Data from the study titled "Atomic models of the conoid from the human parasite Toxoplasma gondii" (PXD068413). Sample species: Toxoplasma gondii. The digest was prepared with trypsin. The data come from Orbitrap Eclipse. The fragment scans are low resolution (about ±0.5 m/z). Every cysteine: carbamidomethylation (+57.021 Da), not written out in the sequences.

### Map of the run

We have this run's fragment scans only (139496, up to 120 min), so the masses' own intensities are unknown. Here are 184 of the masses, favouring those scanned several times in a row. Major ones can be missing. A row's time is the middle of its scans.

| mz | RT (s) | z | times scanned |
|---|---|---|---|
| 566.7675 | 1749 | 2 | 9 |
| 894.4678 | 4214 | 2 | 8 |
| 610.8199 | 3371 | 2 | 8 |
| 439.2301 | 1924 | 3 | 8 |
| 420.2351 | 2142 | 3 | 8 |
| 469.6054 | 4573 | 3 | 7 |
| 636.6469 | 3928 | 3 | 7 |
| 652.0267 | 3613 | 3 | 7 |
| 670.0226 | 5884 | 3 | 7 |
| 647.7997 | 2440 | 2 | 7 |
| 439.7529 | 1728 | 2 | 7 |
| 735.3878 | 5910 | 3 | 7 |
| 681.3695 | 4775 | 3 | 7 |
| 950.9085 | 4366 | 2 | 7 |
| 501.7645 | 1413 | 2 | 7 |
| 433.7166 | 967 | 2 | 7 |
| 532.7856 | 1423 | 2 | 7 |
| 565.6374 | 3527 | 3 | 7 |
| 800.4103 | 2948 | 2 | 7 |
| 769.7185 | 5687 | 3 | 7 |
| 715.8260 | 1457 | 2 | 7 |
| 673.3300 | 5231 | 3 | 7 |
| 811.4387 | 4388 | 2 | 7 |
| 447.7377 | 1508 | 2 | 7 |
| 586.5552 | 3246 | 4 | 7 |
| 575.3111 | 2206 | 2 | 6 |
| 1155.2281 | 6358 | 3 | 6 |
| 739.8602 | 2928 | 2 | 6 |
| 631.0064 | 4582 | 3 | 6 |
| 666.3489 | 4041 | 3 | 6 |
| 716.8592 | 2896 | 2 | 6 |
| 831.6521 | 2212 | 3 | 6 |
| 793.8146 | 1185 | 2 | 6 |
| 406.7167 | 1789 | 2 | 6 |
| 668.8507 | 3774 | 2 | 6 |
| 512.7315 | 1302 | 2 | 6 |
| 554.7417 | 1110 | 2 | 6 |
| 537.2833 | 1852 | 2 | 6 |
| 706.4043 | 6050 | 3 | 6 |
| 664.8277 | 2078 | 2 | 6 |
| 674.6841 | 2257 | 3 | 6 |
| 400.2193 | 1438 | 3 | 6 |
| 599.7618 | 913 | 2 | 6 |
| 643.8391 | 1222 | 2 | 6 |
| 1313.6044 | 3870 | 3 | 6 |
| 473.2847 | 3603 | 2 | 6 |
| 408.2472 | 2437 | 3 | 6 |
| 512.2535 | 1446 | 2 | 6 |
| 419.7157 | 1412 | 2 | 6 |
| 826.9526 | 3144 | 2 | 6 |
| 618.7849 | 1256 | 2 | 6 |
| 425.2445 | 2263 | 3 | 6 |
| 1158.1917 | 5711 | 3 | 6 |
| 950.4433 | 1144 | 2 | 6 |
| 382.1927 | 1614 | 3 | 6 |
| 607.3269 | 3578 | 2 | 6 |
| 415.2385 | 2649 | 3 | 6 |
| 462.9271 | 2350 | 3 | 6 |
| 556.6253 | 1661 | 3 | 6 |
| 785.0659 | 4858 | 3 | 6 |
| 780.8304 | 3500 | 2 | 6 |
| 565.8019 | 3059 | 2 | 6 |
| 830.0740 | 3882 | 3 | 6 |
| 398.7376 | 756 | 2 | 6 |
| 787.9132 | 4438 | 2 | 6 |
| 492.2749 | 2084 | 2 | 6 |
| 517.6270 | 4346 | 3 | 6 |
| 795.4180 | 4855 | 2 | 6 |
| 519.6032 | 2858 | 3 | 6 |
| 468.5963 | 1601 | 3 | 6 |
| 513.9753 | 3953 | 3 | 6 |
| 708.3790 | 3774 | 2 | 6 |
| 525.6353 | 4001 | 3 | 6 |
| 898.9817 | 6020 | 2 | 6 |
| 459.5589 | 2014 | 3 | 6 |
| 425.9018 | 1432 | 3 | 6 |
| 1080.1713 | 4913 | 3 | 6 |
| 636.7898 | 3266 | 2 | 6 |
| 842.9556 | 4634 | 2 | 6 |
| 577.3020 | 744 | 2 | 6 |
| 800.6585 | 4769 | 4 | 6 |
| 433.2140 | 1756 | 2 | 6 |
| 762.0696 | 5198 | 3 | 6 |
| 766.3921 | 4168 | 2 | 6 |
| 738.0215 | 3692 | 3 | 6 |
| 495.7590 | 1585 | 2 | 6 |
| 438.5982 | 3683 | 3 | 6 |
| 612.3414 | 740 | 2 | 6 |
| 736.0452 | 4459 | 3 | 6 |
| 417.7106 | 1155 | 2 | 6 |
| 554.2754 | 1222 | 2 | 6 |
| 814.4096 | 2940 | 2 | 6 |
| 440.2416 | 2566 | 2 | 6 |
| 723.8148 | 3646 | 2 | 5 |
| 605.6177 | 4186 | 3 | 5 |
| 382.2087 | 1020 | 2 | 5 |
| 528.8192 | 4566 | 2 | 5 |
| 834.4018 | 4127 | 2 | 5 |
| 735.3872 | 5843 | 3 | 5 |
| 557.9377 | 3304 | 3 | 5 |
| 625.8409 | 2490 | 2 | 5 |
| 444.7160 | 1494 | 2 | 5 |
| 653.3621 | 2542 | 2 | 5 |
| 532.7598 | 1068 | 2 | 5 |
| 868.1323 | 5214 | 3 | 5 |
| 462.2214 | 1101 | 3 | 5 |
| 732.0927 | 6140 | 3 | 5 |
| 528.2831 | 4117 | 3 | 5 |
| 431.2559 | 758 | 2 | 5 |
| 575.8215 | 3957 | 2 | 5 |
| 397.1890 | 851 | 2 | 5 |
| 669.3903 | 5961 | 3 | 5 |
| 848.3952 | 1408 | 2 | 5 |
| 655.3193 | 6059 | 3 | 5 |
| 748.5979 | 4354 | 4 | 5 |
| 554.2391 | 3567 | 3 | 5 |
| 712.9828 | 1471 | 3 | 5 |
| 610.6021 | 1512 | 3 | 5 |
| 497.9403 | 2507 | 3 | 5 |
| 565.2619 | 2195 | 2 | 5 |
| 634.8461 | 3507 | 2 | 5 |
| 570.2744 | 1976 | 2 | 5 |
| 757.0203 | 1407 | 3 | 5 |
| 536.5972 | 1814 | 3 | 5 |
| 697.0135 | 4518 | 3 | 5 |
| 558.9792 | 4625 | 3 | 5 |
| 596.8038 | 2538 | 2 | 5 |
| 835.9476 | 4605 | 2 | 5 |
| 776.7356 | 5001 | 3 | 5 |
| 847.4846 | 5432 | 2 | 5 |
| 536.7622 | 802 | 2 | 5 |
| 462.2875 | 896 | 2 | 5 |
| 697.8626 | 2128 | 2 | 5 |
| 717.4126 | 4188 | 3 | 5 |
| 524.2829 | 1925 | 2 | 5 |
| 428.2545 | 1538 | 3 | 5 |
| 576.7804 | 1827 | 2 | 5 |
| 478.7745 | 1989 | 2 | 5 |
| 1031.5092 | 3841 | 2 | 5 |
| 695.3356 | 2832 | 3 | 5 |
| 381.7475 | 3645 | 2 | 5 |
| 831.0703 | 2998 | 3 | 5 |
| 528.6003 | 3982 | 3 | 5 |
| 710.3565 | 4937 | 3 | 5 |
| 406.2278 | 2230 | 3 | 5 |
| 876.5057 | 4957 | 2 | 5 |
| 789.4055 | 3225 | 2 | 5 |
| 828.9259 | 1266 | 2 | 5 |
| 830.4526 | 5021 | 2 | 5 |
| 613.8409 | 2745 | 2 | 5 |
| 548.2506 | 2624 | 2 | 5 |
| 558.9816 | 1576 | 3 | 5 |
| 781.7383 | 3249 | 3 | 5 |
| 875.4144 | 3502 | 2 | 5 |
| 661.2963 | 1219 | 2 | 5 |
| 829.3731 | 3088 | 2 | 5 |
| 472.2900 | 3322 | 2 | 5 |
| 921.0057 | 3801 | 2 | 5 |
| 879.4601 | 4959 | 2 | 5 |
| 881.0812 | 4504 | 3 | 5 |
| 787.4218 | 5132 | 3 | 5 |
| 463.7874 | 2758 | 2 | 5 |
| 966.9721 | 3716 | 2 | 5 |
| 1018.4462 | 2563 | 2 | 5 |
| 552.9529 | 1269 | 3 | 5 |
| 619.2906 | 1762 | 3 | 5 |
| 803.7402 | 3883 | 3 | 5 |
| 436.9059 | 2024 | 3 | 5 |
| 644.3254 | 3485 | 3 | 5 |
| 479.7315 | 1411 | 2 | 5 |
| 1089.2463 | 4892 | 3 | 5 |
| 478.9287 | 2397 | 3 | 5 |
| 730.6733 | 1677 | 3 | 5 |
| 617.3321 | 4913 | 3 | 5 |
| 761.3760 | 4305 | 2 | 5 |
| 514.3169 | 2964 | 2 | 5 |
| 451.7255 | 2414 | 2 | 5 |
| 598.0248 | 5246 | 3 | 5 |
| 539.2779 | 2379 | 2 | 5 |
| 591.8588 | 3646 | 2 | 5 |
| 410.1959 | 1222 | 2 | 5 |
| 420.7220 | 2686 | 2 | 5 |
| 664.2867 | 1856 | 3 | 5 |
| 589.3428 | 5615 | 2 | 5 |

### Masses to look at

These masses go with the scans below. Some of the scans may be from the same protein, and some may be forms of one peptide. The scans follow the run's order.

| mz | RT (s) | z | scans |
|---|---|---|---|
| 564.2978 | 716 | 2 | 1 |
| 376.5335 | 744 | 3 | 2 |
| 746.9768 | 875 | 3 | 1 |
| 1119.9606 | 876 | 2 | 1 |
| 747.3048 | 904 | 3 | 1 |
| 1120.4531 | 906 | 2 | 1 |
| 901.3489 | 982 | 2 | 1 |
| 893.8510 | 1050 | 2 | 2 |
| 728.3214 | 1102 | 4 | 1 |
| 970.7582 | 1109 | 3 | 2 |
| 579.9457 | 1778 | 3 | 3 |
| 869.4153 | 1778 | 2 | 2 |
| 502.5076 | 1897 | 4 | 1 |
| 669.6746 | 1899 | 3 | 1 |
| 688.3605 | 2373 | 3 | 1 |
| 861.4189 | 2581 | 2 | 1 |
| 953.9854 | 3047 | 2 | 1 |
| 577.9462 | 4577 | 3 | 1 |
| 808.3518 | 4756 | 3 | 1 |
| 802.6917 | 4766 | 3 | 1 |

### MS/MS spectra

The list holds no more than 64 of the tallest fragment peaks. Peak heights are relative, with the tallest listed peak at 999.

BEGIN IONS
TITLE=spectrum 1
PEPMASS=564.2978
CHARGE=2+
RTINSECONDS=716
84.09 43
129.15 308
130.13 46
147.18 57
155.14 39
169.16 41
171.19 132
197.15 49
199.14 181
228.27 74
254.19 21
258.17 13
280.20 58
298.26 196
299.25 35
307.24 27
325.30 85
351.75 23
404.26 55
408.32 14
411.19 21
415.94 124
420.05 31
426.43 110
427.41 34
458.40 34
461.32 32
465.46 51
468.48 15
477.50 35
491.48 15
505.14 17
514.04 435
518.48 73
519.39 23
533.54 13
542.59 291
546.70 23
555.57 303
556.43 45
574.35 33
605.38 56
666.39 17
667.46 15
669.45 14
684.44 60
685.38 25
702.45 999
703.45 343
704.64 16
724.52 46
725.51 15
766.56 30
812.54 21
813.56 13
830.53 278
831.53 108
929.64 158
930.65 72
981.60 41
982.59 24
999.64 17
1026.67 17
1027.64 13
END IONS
First choice: TPVKPSGGPCK [firm]
Protein: Rhoptry metalloprotease toxolysin TLN1 (TLN1, S8G9G0)
Interpreted peaks:
129.15	y(1)-H2O
147.18	y(1)
171.19	a(2)
199.14	b(2)
280.20	b(3)-H2O
298.26	b(3)
307.24	y(2)
325.30	b(7)-H2O 2+
351.75	y(7) 2+
404.26	y(3)
408.32	b(4)-H2O
415.94	y(8) 2+
426.43	b(4)
427.41	b(4) isotope
461.32	y(4)
465.46	y(9) 2+
514.04	y(10) 2+
518.48	y(5)
519.39	y(5) isotope
555.57	parent-H2O 2+
605.38	y(6)
684.44	y(7)-H2O
702.45	y(7)
703.45	y(7) isotope
724.52	b(8)
725.51	b(8) isotope
812.54	y(8)-H2O
830.53	y(8)
831.53	y(8) isotope
929.64	y(9)
930.65	y(9) isotope
981.60	b(10)
982.59	b(10) isotope

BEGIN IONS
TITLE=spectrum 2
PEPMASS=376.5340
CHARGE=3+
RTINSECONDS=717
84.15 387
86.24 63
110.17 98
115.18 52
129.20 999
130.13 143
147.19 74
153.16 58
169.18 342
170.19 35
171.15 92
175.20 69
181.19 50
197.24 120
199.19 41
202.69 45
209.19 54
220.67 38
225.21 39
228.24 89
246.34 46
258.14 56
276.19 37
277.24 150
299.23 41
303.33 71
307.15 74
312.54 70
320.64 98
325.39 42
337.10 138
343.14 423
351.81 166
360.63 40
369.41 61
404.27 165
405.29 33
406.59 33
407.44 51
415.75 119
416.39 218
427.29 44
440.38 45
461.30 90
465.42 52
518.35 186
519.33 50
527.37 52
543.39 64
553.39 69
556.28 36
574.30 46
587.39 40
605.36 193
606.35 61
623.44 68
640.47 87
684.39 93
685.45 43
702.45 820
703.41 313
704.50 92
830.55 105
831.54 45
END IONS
Same neutral mass as scan 1, at another charge and at about the same time. Recurring here: that scan's y(4), y(5), y(6), y(7), y(7) 2+, y(8), y(8) 2+ and y(9) 2+.
First choice: TPVKPSGGPCK [firm]
Protein: Rhoptry metalloprotease toxolysin TLN1 (TLN1, S8G9G0)
Interpreted peaks:
129.20	y(1)-H2O
147.19	y(1)
171.15	a(2)
181.19	b(2)-H2O
199.19	b(2)
202.69	y(3) 2+
303.33	y(6) 2+
307.15	y(2)
343.14	y(10) 3+
351.81	y(7) 2+
404.27	y(3)
405.29	y(3) isotope
415.75	y(8) 2+
461.30	y(4)
465.42	y(9) 2+
518.35	y(5)
519.33	y(5) isotope
587.39	y(6)-H2O
605.36	y(6)
606.35	y(6) isotope
684.39	y(7)-H2O
685.45	y(7)-H2O isotope
702.45	y(7)
703.41	y(7) isotope
830.55	y(8)
831.54	y(8) isotope

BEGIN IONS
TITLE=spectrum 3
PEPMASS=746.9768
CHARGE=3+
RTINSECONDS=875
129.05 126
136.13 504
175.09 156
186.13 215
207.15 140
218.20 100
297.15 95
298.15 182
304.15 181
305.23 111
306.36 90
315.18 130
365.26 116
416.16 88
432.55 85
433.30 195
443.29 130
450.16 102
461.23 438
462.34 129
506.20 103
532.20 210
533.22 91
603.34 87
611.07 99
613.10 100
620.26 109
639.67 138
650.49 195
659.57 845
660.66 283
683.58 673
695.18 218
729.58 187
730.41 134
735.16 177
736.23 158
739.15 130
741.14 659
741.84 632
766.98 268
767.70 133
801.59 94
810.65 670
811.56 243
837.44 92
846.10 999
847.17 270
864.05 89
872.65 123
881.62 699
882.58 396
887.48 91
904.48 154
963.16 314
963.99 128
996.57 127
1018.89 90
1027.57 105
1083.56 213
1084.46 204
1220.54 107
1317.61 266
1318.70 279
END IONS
First choice: QGEYAASGSAPHSDCTNGACAK [firm]
Protein: Rhoptry metalloprotease toxolysin TLN1 (TLN1, S8G9G0)
Interpreted peaks:
136.13	imm. Y
186.13	b(2)
218.20	y(2)
297.15	b(3)-H2O
298.15	b(3)-NH3
315.18	b(3)
461.23	b(4)-NH3
462.34	b(4)-NH3 isotope
506.20	y(5)
532.20	b(5)-NH3
533.22	b(5)-NH3 isotope
603.34	b(6)-NH3 or y(6)-NH3
611.07	y(11) 2+
620.26	b(6) or y(6)
659.57	y(12) 2+
695.18	y(13) 2+
729.58	y(14)-H2O 2+
741.14	parent-H2O 3+
766.98	y(15) 2+
801.59	b(16)-H2O 2+ or y(16)-H2O 2+
810.65	y(16) 2+ or b(16) 2+
846.10	y(17) 2+
881.62	y(18) 2+ or y(8)
904.48	b(10)-H2O
963.16	y(19) 2+
996.57	y(9)
1027.57	y(20) 2+
1083.56	y(10)
1220.54	y(11)
1317.61	y(12)

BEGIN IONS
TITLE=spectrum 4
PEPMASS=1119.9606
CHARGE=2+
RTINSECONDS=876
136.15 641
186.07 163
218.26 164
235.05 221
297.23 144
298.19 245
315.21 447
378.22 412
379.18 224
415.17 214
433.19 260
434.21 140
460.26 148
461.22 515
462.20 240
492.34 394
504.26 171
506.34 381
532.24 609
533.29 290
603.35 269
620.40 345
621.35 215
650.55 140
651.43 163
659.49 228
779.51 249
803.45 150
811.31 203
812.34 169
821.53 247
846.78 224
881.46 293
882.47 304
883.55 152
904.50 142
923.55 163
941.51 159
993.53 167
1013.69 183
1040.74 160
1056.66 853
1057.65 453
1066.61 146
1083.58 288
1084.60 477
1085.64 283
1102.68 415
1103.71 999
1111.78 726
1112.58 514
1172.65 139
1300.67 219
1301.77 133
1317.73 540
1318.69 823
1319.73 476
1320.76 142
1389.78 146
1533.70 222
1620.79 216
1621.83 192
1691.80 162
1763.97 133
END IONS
The same neutral mass as scan 3, at another charge and at about the same time. Recurring here: that scan's b(2), b(3), y(2), y(5), y(10), y(12) and y(12) 2+.
First choice: QGEYAASGSAPHSDCTNGACAK [good]
Protein: Rhoptry metalloprotease toxolysin TLN1 (TLN1, S8G9G0)
Interpreted peaks:
136.15	imm. Y
186.07	b(2)
218.26	y(2)
297.23	b(3)-H2O
298.19	b(3)-NH3
315.21	b(3)
378.22	y(3)
460.26	b(4)-H2O
461.22	b(4)-NH3
506.34	y(5)
532.24	b(5)-NH3
533.29	b(5)-NH3 isotope
603.35	b(6)-NH3 or y(6)-NH3
620.40	y(6) or b(6)
650.55	y(12)-H2O 2+
659.49	y(12) 2+
881.46	y(8)
904.50	b(10)-H2O
1083.58	y(10)
1300.67	y(12)-NH3
1301.77	y(12)-NH3 isotope
1317.73	y(12)

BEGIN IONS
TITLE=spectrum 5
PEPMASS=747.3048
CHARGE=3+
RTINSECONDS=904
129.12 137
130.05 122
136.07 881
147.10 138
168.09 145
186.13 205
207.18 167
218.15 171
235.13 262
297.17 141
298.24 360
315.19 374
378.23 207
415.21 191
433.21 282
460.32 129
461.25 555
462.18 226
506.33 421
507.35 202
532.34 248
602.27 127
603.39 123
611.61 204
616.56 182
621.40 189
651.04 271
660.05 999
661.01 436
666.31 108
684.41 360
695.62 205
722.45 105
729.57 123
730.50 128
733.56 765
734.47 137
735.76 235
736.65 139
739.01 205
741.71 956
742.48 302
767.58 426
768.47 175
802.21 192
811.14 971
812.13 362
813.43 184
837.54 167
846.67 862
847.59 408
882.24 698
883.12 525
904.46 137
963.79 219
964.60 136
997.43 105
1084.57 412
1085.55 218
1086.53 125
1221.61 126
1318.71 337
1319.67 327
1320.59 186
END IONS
Compared with scan 3, the neutral mass is about 0.98 Da heavier. Shared peaks include that scan's b(2), b(3), y(2), y(5), y(12) 2+ and y(13) 2+.
First choice: QGEYAASGSAPHSDCTN[Deamidated]GACAK [firm]
Protein: Rhoptry metalloprotease toxolysin TLN1 (TLN1, S8G9G0)
Interpreted peaks:
129.12	y(1)-H2O
136.07	imm. Y
147.10	y(1)
168.09	b(2)-H2O
186.13	b(2)
218.15	y(2)
297.17	b(3)-H2O
315.19	b(3)
378.23	y(3)
460.32	b(4)-H2O
461.25	b(4)-NH3
462.18	b(4)-NH3 isotope
506.33	y(5)
532.34	b(5)-NH3
602.27	b(6)-H2O or y(11)-H2O 2+
611.61	y(11) 2+
621.40	y(6)
651.04	y(12)-H2O 2+
660.05	y(12) 2+
695.62	y(13) 2+
722.45	y(7)
739.01	y(14) 2+
741.71	parent-H2O 3+
767.58	y(15) 2+
811.14	y(16) 2+
837.54	y(17)-H2O 2+
846.67	y(17) 2+
882.24	y(8) or y(18) 2+
904.46	b(10)-H2O
963.79	y(19) 2+
997.43	y(9)
1084.57	y(10)
1085.55	y(10) isotope
1221.61	y(11)
1318.71	y(12)
1319.67	y(12) isotope

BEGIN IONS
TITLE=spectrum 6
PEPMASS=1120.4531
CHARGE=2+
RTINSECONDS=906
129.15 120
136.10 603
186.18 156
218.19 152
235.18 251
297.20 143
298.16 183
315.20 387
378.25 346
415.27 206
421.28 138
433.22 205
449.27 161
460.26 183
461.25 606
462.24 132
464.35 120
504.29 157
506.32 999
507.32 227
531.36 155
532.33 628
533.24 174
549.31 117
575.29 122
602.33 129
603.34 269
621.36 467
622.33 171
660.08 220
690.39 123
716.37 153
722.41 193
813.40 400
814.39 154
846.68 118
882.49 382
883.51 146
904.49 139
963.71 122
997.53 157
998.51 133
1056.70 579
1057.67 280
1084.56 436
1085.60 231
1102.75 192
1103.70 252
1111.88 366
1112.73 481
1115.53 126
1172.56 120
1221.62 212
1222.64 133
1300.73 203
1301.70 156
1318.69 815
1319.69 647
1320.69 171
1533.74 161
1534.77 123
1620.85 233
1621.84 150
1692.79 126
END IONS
The same neutral mass as scan 5, at another charge and at about the same time. The peaks in common include that scan's y(7), y(9), y(10), y(11), y(12), y(12) 2+, y(17) 2+ and y(19) 2+.
First choice: QGEYAASGSAPHSDCTN[Deamidated]GACAK [firm]
Protein: Rhoptry metalloprotease toxolysin TLN1 (TLN1, S8G9G0)
Interpreted peaks:
129.15	y(1)-H2O
136.10	imm. Y
186.18	b(2)
218.19	y(2)
297.20	b(3)-H2O
298.16	b(3)-NH3
315.20	b(3)
378.25	y(3)
449.27	y(4)
460.26	b(4)-H2O
461.25	b(4)-NH3
462.24	b(4)-NH3 isotope
506.32	y(5)
507.32	y(5) isotope
531.36	b(5)-H2O
532.33	b(5)-NH3
533.24	b(5)-NH3 isotope
549.31	b(5)
602.33	b(6)-H2O or y(11)-H2O 2+
603.34	b(6)-NH3
621.36	y(6)
622.33	y(6) isotope
660.08	y(12) 2+
690.39	b(7)-NH3
722.41	y(7)
846.68	y(17) 2+
882.49	y(8)
883.51	y(8) isotope
904.49	b(10)-H2O
963.71	y(19) 2+
997.53	y(9)
1056.70	y(21) 2+
1084.56	y(10)
1085.60	y(10) isotope
1111.88	parent-H2O 2+
1221.62	y(11)
1222.64	y(11) isotope
1300.73	y(12)-H2O
1301.70	y(12)-H2O isotope
1318.69	y(12)
1319.69	y(12) isotope
1533.74	y(15)
1534.77	y(15) isotope
1620.85	y(16)
1621.84	y(16) isotope

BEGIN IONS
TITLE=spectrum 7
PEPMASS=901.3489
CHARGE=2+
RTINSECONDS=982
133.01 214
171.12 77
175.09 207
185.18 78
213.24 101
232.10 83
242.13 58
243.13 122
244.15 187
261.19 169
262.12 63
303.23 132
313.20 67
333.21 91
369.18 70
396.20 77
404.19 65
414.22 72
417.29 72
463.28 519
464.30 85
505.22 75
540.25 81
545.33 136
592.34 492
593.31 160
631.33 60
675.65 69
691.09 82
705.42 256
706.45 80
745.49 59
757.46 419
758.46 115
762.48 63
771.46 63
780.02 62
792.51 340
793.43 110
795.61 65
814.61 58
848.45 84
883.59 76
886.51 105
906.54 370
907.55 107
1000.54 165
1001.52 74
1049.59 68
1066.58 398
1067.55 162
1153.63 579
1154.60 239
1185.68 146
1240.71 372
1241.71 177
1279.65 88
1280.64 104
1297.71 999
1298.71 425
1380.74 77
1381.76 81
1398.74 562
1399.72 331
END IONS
First choice: GDACTGSSCNSLECQR [firm]
Protein: Rhoptry metalloprotease toxolysin TLN1 (TLN1, S8G9G0)
Interpreted peaks:
175.09	y(1)
244.15	b(3)
303.23	y(2)
404.19	b(4)
463.28	y(3)
464.30	y(3) isotope
505.22	b(5)
545.33	b(6)-NH3
592.34	y(4)
593.31	y(4) isotope
631.33	b(7)-H2O
691.09	y(12)-H2O 2+
705.42	y(5)
706.45	y(5) isotope
780.02	y(13) 2+
792.51	y(6)
793.43	y(6) isotope
906.54	y(7)
907.55	y(7) isotope
1049.59	y(8)-NH3
1066.58	y(8)
1067.55	y(8) isotope
1153.63	y(9)
1154.60	y(9) isotope
1240.71	y(10)
1241.71	y(10) isotope
1279.65	y(11)-H2O
1280.64	y(11)-NH3
1297.71	y(11)
1298.71	y(11) isotope
1380.74	y(12)-H2O
1381.76	y(12)-NH3
1398.74	y(12)
1399.72	y(12) isotope

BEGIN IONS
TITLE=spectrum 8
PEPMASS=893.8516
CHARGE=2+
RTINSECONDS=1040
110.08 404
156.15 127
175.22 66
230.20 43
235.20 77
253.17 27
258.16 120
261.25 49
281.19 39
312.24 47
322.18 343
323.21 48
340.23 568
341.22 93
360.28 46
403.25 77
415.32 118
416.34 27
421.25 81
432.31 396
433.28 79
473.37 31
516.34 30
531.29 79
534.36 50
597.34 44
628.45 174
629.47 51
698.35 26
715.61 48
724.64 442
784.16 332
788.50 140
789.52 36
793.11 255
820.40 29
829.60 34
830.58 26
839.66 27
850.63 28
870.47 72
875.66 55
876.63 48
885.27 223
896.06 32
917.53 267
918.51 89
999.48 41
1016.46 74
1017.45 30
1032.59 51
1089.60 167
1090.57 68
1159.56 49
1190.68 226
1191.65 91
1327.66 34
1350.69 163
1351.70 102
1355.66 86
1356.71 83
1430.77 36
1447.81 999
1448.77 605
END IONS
First choice: SDHPCTGDECPVPCR [firm]
Protein: Rhoptry metalloprotease toxolysin TLN1 (TLN1, S8G9G0)
Interpreted peaks:
110.08	imm. H
312.24	a(3)
322.18	b(3)-H2O
340.23	b(3)
415.32	y(3)-NH3
416.34	y(3)-NH3 isotope
432.31	y(3)
433.28	y(3) isotope
531.29	y(4)
597.34	b(5)
628.45	y(5)
629.47	y(5) isotope
698.35	b(6)
724.64	y(12) 2+
784.16	y(13)-H2O 2+
788.50	y(6)
789.52	y(6) isotope
793.11	y(13) 2+
850.63	y(14) 2+
870.47	b(8)
885.27	parent-H2O 2+
917.53	y(7)
918.51	y(7) isotope
999.48	b(9)
1032.59	y(8)
1089.60	y(9)
1090.57	y(9) isotope
1159.56	b(10)
1190.68	y(10)
1191.65	y(10) isotope
1327.66	a(12)
1350.69	y(11)
1351.70	y(11) isotope
1355.66	b(12)
1356.71	b(12) isotope
1430.77	y(12)-NH3
1447.81	y(12)
1448.77	y(12) isotope

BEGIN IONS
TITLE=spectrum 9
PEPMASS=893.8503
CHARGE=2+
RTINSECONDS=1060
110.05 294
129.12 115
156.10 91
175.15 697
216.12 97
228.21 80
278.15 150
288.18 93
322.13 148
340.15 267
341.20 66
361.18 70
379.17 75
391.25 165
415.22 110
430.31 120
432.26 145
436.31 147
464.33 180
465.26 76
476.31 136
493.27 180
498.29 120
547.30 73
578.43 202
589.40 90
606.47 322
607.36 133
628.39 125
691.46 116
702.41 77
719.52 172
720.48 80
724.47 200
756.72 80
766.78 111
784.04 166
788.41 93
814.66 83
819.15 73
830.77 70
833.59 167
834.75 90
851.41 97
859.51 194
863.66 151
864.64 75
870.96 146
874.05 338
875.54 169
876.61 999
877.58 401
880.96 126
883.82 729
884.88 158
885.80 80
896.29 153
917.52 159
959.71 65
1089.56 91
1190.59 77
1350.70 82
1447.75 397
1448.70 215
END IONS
Same precursor as scan 8 and at about the same time. Shared peaks include scan 8's y(5), y(6), y(7), y(9), y(10), y(11), y(12) and y(12) 2+.
First choice: SDHPCTGDECPVPCR [firm]
Protein: Rhoptry metalloprotease toxolysin TLN1 (TLN1, S8G9G0)
Interpreted peaks:
110.05	imm. H
175.15	y(1) or a(2)
322.13	b(3)-H2O
340.15	b(3)
415.22	y(3)-NH3
432.26	y(3)
628.39	y(5)
724.47	y(12) 2+
784.04	y(13)-H2O 2+
788.41	y(6)
917.52	y(7)
1089.56	y(9)
1190.59	y(10)
1350.70	y(11)
1447.75	y(12)
1448.70	y(12) isotope

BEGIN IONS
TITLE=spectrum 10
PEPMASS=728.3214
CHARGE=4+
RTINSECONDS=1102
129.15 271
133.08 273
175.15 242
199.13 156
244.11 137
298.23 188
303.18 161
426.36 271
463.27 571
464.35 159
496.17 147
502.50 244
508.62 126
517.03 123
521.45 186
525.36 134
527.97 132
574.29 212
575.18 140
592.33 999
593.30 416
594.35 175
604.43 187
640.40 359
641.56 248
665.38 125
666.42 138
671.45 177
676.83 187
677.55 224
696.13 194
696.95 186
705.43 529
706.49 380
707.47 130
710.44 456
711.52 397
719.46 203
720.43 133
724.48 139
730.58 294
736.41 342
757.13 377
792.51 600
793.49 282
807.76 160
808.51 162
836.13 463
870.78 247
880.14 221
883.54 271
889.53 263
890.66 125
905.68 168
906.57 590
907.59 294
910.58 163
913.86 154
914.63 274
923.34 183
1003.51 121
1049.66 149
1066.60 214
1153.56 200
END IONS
Relative to scan 7, the neutral mass is about 1108.57 Da heavier. The peaks in common include that scan's y(2), y(3), y(4), y(5), y(6), y(7), y(8) and y(9).
First choice: TPVKPSGGPCKGDACTGSSCNSLECQR [firm]
Protein: Rhoptry metalloprotease toxolysin TLN1 (TLN1, S8G9G0)
Interpreted peaks:
175.15	y(1)
199.13	b(2)
298.23	b(3)
303.18	y(2)
426.36	b(4)
463.27	y(3)
464.35	y(3) isotope
574.29	y(4)-H2O
592.33	y(4)
593.30	y(4) isotope
676.83	b(14) 2+
705.43	y(5)
724.48	b(8)
736.41	b(22) 3+
757.13	b(15) 2+
792.51	y(6)
793.49	y(6) isotope
807.76	b(16) 2+
836.13	b(17) 2+
906.57	y(7)
907.59	y(7) isotope
923.34	b(19) 2+
1066.60	y(8)
1153.56	y(9)

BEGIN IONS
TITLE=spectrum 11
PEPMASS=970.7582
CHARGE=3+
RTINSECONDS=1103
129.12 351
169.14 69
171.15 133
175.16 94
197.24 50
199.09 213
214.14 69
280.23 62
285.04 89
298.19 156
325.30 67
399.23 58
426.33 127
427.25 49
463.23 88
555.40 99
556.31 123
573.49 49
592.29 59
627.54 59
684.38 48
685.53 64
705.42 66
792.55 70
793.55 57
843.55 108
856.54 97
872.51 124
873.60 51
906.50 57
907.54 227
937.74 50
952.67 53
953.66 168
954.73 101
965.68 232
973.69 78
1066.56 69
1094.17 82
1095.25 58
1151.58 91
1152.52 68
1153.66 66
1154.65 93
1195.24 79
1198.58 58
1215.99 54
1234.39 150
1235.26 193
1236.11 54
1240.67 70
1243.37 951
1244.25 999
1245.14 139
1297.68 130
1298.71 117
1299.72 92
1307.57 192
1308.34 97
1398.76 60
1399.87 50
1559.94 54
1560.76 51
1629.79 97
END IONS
The same neutral mass as scan 10, in a different charge state and at about the same time. The peaks in common include that scan's b(4), y(1), y(3), y(4), y(5), y(6), y(7) and y(8).
First choice: TPVKPSGGPCKGDACTGSSCNSLECQR [firm]
Protein: Rhoptry metalloprotease toxolysin TLN1 (TLN1, S8G9G0)
Interpreted peaks:
171.15	a(2)
175.16	y(1)
199.09	b(2)
280.23	b(3)-H2O
298.19	b(3)
426.33	b(4)
427.25	b(4) isotope
463.23	y(3)
555.40	b(11) 2+
592.29	y(4)
705.42	y(5)
792.55	y(6)
906.50	y(7)
965.68	y(17) 2+
1066.56	y(8)
1094.17	y(19) 2+
1240.67	y(10)
1243.37	y(23) 2+
1297.68	y(11)
1298.71	y(11) isotope
1398.76	y(12)
1399.87	y(12) isotope
1629.79	y(14)

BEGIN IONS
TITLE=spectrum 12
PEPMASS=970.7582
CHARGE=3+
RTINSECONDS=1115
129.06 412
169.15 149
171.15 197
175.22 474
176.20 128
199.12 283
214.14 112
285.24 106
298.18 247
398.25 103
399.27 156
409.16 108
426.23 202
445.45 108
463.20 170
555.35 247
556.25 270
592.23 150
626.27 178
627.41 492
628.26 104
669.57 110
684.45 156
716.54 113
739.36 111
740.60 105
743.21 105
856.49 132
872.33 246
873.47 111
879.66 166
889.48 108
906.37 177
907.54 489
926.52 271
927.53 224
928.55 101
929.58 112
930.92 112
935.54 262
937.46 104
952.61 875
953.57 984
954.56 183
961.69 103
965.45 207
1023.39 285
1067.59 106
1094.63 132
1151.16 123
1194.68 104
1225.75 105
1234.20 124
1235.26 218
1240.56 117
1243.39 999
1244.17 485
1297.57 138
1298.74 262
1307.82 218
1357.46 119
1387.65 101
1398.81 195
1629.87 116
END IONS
Same precursor as scan 11 and at about the same time. Shared peaks include scan 11's y(1), y(3), y(4), y(7), y(10), y(11), y(17) 2+ and y(23) 2+.
First choice: TPVKPSGGPCKGDACTGSSCNSLECQR [firm]
Protein: Rhoptry metalloprotease toxolysin TLN1 (TLN1, S8G9G0)
Interpreted peaks:
171.15	a(2)
175.22	y(1)
199.12	b(2)
214.14	b(4) 2+
285.24	y(2)-H2O
298.18	b(3)
398.25	a(4)
409.16	b(4)-NH3
426.23	b(4)
463.20	y(3)
555.35	b(11) 2+
592.23	y(4)
879.66	b(18) 2+
889.48	y(7)-NH3
906.37	y(7)
953.57	a(10)
965.45	y(17) 2+
1151.16	y(21) 2+ or b(23)-H2O 2+
1194.68	y(22) 2+
1234.20	y(23)-H2O 2+
1240.56	y(10)
1243.39	y(23) 2+
1297.57	y(11)

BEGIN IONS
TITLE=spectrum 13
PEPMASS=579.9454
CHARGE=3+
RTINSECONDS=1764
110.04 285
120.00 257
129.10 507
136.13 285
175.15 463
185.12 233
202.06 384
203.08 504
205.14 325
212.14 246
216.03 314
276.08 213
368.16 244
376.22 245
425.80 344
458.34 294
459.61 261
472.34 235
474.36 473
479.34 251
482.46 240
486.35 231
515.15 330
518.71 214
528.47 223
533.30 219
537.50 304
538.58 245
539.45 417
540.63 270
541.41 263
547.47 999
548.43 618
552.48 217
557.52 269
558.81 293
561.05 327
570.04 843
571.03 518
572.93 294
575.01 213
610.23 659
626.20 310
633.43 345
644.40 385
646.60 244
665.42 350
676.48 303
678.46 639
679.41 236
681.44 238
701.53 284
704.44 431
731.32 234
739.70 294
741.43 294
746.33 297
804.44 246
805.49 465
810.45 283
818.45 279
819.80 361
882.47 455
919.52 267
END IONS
First choice: TEQQLGYLTAM[Oxidation]HSSR [firm]
Protein: Rhoptry metalloprotease toxolysin TLN1 (TLN1, S8G9G0)
Interpreted peaks:
110.04	imm. H
136.13	imm. Y
175.15	y(1)
203.08	a(2)
458.34	b(8)-H2O 2+
486.35	y(4)
570.04	y(10) 2+
633.43	y(5)
704.44	y(6)
805.49	y(7)

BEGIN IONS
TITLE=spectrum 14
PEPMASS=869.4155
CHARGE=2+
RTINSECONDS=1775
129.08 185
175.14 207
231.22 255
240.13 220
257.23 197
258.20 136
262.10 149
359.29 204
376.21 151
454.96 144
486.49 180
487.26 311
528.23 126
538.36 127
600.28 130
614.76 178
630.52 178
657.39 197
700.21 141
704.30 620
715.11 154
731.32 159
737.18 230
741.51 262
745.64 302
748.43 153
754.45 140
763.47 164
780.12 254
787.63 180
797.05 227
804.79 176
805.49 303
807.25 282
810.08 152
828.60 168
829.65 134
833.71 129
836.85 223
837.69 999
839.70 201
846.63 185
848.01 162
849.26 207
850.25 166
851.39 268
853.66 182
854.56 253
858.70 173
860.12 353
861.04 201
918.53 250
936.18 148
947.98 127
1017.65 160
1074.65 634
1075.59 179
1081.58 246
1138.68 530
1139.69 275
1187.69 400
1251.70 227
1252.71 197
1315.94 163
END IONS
Same neutral mass as scan 13, in a different charge state and at about the same time. Recurring here: that scan's y(1), y(4), y(6) and y(7).
First choice: TEQQLGYLTAM[Oxidation]HSSR [firm]
Protein: Rhoptry metalloprotease toxolysin TLN1 (TLN1, S8G9G0)
Interpreted peaks:
175.14	y(1)
231.22	b(2)
262.10	y(2)
359.29	b(3)
486.49	y(4)
487.26	b(4)
600.28	b(5)
657.39	b(6)
704.30	y(6)
745.64	y(13)-H2O 2+
754.45	y(13) 2+
805.49	y(7)
860.12	parent-H2O 2+
918.53	y(8)
1017.65	b(9)-NH3
1081.58	y(9)
1138.68	y(10)
1139.69	y(10) isotope
1251.70	y(11)

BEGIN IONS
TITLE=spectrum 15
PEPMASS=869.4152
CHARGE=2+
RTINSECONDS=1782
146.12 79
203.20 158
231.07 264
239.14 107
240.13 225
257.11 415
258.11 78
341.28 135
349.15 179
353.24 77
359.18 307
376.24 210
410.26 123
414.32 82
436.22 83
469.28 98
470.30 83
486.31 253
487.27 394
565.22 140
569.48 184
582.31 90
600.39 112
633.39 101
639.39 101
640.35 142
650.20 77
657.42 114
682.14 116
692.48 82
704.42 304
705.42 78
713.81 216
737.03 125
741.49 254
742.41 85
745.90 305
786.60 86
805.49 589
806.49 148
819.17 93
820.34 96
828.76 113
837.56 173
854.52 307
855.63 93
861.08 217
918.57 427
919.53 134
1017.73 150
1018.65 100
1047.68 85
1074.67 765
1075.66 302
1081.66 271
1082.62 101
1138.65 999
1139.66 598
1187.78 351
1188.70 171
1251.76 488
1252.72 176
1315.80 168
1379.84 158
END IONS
The same precursor as scan 14 and at about the same time. Recurring here: scan 14's b(6), y(4), y(6), y(7), y(8), y(9), y(10) and y(11).
First choice: TEQQLGYLTAM[Oxidation]HSSR [firm]
Protein: Rhoptry metalloprotease toxolysin TLN1 (TLN1, S8G9G0)
Interpreted peaks:
203.20	a(2)
231.07	b(2)
341.28	b(3)-H2O
349.15	y(3)
359.18	b(3)
469.28	b(4)-H2O or y(4)-NH3
486.31	y(4)
487.27	b(4)
582.31	b(5)-H2O
600.39	b(5)
633.39	y(5)
639.39	b(6)-H2O
640.35	b(6)-NH3
657.42	b(6)
704.42	y(6)
705.42	y(6) isotope
805.49	y(7)
806.49	y(7) isotope
819.17	y(14) 2+
820.34	b(7)
918.57	y(8)
919.53	y(8) isotope
1081.66	y(9)
1082.62	y(9) isotope
1138.65	y(10)
1139.66	y(10) isotope
1251.76	y(11)
1252.72	b(11)
1379.84	y(12)

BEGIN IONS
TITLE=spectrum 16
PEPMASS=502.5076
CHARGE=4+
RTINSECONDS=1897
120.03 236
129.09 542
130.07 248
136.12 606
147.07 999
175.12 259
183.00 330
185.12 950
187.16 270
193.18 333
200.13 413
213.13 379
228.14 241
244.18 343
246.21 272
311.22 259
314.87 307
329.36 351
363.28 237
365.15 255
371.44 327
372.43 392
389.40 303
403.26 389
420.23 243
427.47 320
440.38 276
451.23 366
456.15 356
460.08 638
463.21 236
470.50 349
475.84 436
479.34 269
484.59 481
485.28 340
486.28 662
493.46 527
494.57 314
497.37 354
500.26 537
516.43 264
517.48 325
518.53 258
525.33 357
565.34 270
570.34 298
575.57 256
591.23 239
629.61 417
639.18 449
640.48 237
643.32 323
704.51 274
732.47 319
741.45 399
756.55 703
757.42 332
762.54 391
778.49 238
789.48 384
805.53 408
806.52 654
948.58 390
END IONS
Relative to scan 14, the neutral mass is about 269.18 Da heavier. Recurring here: that scan's y(1), y(4), y(6) and y(7). Shifted by that mass: scan 14's b(2) to 500.26 (b(4) here), b(4) to 756.55 (b(6) here).
First choice: LRTEQQLGYLTAM[Oxidation]HSSR [firm]
Protein: Rhoptry metalloprotease toxolysin TLN1 (TLN1, S8G9G0)
Interpreted peaks:
136.12	imm. Y
175.12	y(1)
314.87	b(5) 2+
371.44	b(3)
460.08	y(8) 2+
486.28	y(4)
500.26	b(4)
704.51	y(6)
756.55	b(6)
757.42	b(6) isotope
805.53	y(7)

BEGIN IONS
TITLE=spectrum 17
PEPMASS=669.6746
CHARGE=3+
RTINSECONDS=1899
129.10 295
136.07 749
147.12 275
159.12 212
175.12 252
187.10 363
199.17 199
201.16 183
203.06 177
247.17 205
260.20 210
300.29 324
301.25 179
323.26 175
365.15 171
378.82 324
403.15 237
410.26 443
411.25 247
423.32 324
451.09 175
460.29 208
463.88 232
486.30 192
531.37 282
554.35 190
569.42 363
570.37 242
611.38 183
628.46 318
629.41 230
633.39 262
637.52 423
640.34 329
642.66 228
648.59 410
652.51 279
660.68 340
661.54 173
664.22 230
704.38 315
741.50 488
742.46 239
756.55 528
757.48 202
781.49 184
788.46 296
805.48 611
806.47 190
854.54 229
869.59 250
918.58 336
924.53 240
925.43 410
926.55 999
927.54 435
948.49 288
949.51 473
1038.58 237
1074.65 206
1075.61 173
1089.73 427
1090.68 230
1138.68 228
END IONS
The same neutral mass as scan 16, at another charge and at about the same time. Recurring here: that scan's b(6), y(4), y(6) and y(7).
First choice: LRTEQQLGYLTAM[Oxidation]HSSR [firm]
Protein: Rhoptry metalloprotease toxolysin TLN1 (TLN1, S8G9G0)
Interpreted peaks:
136.07	imm. Y
175.12	y(1) or y(3) 2+
378.82	b(6) 2+
463.88	b(8) 2+
486.30	y(4)
611.38	b(5)-NH3
628.46	b(5)
633.39	y(5)
652.51	b(11) 2+
704.38	y(6)
756.55	b(6)
757.48	b(6) isotope
788.46	y(7)-NH3
805.48	y(7)
806.47	y(7) isotope
869.59	b(7) or y(15) 2+
918.58	y(8)
926.55	b(8)
927.54	b(8) isotope
1089.73	b(9)
1090.68	b(9) isotope
1138.68	y(10)

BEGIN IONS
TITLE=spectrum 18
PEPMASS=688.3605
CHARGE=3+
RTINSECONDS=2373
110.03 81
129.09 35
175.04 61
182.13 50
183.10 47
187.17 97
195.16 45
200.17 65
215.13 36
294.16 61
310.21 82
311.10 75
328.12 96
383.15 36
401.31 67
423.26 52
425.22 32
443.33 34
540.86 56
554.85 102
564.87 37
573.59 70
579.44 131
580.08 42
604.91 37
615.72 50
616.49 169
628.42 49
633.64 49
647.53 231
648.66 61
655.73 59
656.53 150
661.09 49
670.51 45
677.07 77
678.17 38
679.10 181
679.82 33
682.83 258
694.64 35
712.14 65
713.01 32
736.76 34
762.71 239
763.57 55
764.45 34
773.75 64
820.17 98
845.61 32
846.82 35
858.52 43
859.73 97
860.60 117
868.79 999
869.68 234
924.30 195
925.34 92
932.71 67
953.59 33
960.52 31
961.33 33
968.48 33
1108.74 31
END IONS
First choice: QAQPDTEGKPSTVFVFRR [firm]
Protein: Rhoptry metalloprotease toxolysin TLN1 (TLN1, S8G9G0)
Interpreted peaks:
175.04	y(1)
182.13	b(2)-H2O
200.17	b(2)
310.21	b(3)-H2O
328.12	b(3)
425.22	b(4)
554.85	y(9) 2+
579.44	y(15) 3+
647.53	y(11) 2+
670.51	b(13) 2+
712.14	y(12) 2+
762.71	y(13) 2+
820.17	y(14) 2+
859.73	y(15)-H2O 2+
868.79	y(15) 2+
924.30	y(7) or y(16)-NH3 2+
932.71	y(16) 2+
1108.74	y(9)

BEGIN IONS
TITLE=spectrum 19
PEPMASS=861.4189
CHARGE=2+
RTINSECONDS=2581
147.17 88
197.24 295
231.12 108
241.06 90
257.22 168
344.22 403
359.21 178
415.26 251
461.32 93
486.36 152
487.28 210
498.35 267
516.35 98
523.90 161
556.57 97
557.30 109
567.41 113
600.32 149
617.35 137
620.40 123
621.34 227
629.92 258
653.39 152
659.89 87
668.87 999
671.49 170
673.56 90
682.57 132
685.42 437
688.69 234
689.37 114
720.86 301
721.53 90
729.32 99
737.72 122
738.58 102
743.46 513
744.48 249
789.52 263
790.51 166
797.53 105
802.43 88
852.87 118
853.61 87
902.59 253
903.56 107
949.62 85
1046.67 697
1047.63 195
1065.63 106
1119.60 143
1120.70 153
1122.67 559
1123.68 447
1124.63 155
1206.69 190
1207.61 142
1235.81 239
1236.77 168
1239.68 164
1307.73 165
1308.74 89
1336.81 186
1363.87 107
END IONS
Compared with scan 13, the neutral mass is about 15.99 Da lighter. The peaks in common include scan 13's y(4). Shifted by that mass: scan 13's y(5) to 617.35, y(6) to 688.69, y(7) to 789.52.
First choice: TEQQLGYLTAMHSSR [firm]
Protein: Rhoptry metalloprotease toxolysin TLN1 (TLN1, S8G9G0)
Interpreted peaks:
231.12	b(2)
359.21	b(3)
486.36	y(4)
487.28	b(4)
600.32	b(5) or y(5)-NH3
617.35	y(5)
671.49	y(6)-NH3
682.57	y(12) 2+
688.69	y(6)
789.52	y(7)
790.51	y(7) isotope
802.43	b(7)-H2O
852.87	parent-H2O 2+
902.59	y(8)
903.56	y(8) isotope
1065.63	y(9)
1122.67	y(10)
1123.68	y(10) isotope
1235.81	y(11)
1363.87	y(12)

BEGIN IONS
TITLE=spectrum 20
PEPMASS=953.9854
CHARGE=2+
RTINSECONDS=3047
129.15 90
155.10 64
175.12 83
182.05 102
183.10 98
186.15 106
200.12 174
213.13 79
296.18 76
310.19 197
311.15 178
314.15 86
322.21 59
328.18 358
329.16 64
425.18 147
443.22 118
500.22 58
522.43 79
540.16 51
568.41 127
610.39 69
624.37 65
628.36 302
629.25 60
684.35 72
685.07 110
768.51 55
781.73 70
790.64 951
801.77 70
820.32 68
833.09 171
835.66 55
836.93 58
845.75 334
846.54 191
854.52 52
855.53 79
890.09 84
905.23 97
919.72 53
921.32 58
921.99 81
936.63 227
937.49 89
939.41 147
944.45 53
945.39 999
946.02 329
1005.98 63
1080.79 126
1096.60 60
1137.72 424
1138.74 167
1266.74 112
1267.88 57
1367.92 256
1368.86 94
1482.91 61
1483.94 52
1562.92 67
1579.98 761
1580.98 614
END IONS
Compared with scan 18, this peptide measures about 156.10 Da lighter. The peaks in common include scan 18's b(2), b(3), b(4) and y(1). Shifted by that mass, divided by the ion's charge: that scan's y(13) 2+ to 684.35 (y(12) 2+ here), y(15) 2+ to 790.64 (y(14) 2+ here), y(16) 2+ to 854.52 (y(15) 2+ here).
First choice: QAQPDTEGKPSTVFVFR [firm]
Protein: Rhoptry metalloprotease toxolysin TLN1 (TLN1, S8G9G0)
Interpreted peaks:
175.12	y(1)
182.05	b(2)-H2O
200.12	b(2)
310.19	b(3)-H2O
322.21	y(2)
328.18	b(3)
425.18	b(4)
522.43	b(5)-H2O
540.16	b(5)
568.41	y(4)
624.37	b(6)-NH3
684.35	y(12) 2+
768.51	y(6)
790.64	y(14) 2+
845.75	y(15)-H2O 2+
854.52	y(15) 2+
855.53	y(7)
890.09	y(16) 2+
945.39	parent-H2O 2+
1080.79	y(9)
1137.72	y(10)
1138.74	y(10) isotope
1266.74	y(11)
1267.88	y(11) isotope
1367.92	y(12)
1368.86	y(12) isotope
1482.91	y(13)
1483.94	y(13) isotope
1562.92	y(14)-NH3
1579.98	y(14)
1580.98	y(14) isotope

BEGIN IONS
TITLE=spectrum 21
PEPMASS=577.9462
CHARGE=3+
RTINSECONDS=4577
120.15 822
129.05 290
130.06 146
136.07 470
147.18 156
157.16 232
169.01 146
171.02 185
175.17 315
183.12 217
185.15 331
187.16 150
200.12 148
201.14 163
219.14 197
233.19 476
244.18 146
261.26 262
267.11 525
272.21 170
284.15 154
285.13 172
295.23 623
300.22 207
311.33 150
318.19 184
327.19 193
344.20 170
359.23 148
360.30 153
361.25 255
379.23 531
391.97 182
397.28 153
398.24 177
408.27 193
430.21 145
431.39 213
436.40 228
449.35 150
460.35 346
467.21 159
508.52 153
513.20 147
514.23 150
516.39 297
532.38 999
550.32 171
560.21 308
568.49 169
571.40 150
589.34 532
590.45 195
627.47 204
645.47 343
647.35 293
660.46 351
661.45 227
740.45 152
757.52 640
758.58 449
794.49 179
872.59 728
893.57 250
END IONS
First choice: FFITSTYDPAEVADR [firm]
Protein: Rhoptry metalloprotease toxolysin TLN1 (TLN1, S8G9G0)
Interpreted peaks:
120.15	imm. F
136.07	imm. Y
157.16	y(1)-H2O
175.17	y(1)
267.11	a(2)
272.21	y(2)-H2O
295.23	b(2)
344.20	y(3)-NH3
361.25	y(3)
379.23	y(7) 2+
408.27	b(3)
460.35	y(4)
571.40	y(5)-H2O
589.34	y(5)
590.45	y(5) isotope
660.46	y(6)
740.45	y(7)-NH3
757.52	y(7)
872.59	y(8)

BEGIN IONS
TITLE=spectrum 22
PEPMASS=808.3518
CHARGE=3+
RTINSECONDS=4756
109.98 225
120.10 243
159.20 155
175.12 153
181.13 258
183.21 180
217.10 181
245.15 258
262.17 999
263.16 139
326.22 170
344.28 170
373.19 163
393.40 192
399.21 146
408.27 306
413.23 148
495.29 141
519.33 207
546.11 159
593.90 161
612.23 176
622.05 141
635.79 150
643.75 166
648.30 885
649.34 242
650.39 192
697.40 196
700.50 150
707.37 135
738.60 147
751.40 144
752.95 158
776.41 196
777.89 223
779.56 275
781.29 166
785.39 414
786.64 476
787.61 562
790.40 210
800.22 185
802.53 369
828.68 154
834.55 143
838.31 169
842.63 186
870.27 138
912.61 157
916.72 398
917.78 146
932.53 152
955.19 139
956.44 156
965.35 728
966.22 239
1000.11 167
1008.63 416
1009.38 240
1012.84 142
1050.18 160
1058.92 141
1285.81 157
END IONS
First choice: M[Oxidation]PYSPFQYSSTWFHPSSN[Deamidated]SR [firm]
Protein: Rhoptry metalloprotease toxolysin TLN1 (TLN1, S8G9G0)
Interpreted peaks:
109.98	imm. H
120.10	imm. F
159.20	imm. W
175.12	y(1)
217.10	a(2)
245.15	b(2)
262.17	y(2)
393.40	y(7) 2+
408.27	b(3)
495.29	b(4)
593.90	b(10)-H2O 2+
648.30	y(6)
649.34	y(6) isotope
697.40	y(12) 2+
785.39	y(7)
802.53	parent-H2O 3+
916.72	y(15) 2+
932.53	y(8)
965.35	y(16) 2+
1008.63	y(17) 2+

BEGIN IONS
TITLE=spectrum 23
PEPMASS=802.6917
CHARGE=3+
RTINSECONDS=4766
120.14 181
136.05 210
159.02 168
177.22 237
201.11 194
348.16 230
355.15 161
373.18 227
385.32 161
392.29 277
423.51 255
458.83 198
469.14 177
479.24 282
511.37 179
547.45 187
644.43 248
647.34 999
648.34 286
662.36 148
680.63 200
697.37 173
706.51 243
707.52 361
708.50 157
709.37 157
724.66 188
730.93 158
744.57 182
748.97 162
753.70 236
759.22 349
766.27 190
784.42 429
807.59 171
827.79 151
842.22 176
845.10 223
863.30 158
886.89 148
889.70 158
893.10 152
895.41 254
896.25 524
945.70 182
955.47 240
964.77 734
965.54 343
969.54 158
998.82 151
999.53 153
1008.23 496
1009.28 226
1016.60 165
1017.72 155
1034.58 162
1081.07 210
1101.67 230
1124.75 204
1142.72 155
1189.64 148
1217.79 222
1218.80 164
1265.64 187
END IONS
First choice: MPYSPFQYSSTWFHPSSNSR [good]
Protein: Rhoptry metalloprotease toxolysin TLN1 (TLN1, S8G9G0)
Interpreted peaks:
120.14	imm. F
136.05	imm. Y
159.02	imm. W
201.11	a(2)
392.29	b(3)
479.24	b(4)
647.34	y(6)
648.34	y(6) isotope
759.22	y(19) 3+
784.42	y(7)
964.77	y(16) 2+
1008.23	y(17) 2+

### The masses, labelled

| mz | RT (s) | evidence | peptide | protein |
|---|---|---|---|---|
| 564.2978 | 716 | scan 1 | TPVKPSGGPCK | TLN1 |
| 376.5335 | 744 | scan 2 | TPVKPSGGPCK | TLN1 |
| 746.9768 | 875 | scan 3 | QGEYAASGSAPHSDCTNGACAK | TLN1 |
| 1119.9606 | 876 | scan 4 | QGEYAASGSAPHSDCTNGACAK | TLN1 |
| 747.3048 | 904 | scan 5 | QGEYAASGSAPHSDCTN[Deamidated]GACAK | TLN1 |
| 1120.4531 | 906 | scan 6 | QGEYAASGSAPHSDCTN[Deamidated]GACAK | TLN1 |
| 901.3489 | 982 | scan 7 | GDACTGSSCNSLECQR | TLN1 |
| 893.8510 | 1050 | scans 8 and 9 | SDHPCTGDECPVPCR | TLN1 |
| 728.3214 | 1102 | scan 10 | TPVKPSGGPCKGDACTGSSCNSLECQR | TLN1 |
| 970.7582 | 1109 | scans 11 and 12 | TPVKPSGGPCKGDACTGSSCNSLECQR | TLN1 |
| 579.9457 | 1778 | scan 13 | TEQQLGYLTAM[Oxidation]HSSR | TLN1 |
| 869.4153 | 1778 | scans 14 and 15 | TEQQLGYLTAM[Oxidation]HSSR | TLN1 |
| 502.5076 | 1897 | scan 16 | LRTEQQLGYLTAM[Oxidation]HSSR | TLN1 |
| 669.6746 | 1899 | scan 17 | LRTEQQLGYLTAM[Oxidation]HSSR | TLN1 |
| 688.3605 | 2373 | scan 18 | QAQPDTEGKPSTVFVFRR | TLN1 |
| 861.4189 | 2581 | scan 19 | TEQQLGYLTAMHSSR | TLN1 |
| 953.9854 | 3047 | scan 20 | QAQPDTEGKPSTVFVFR | TLN1 |
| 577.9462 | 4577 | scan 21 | FFITSTYDPAEVADR | TLN1 |
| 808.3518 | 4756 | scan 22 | M[Oxidation]PYSPFQYSSTWFHPSSN[Deamidated]SR | TLN1 |
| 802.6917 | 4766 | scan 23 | MPYSPFQYSSTWFHPSSNSR | TLN1 |

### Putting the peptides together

- Scans 1, 2, 3, 4, 5, 6, 7, 8, 9, 10, 11, 12, 13, 14, 15, 16, 17, 18, 19, 20, 21, 22 and 23: 11 peptides of Rhoptry metalloprotease toxolysin TLN1 (TLN1, S8G9G0). These scans cover residues 1233-1252, 1271-1288, 1308-1329, 1340-1366, 1372-1386, 1472-1488 and 1497-1511 of its 1645 residues.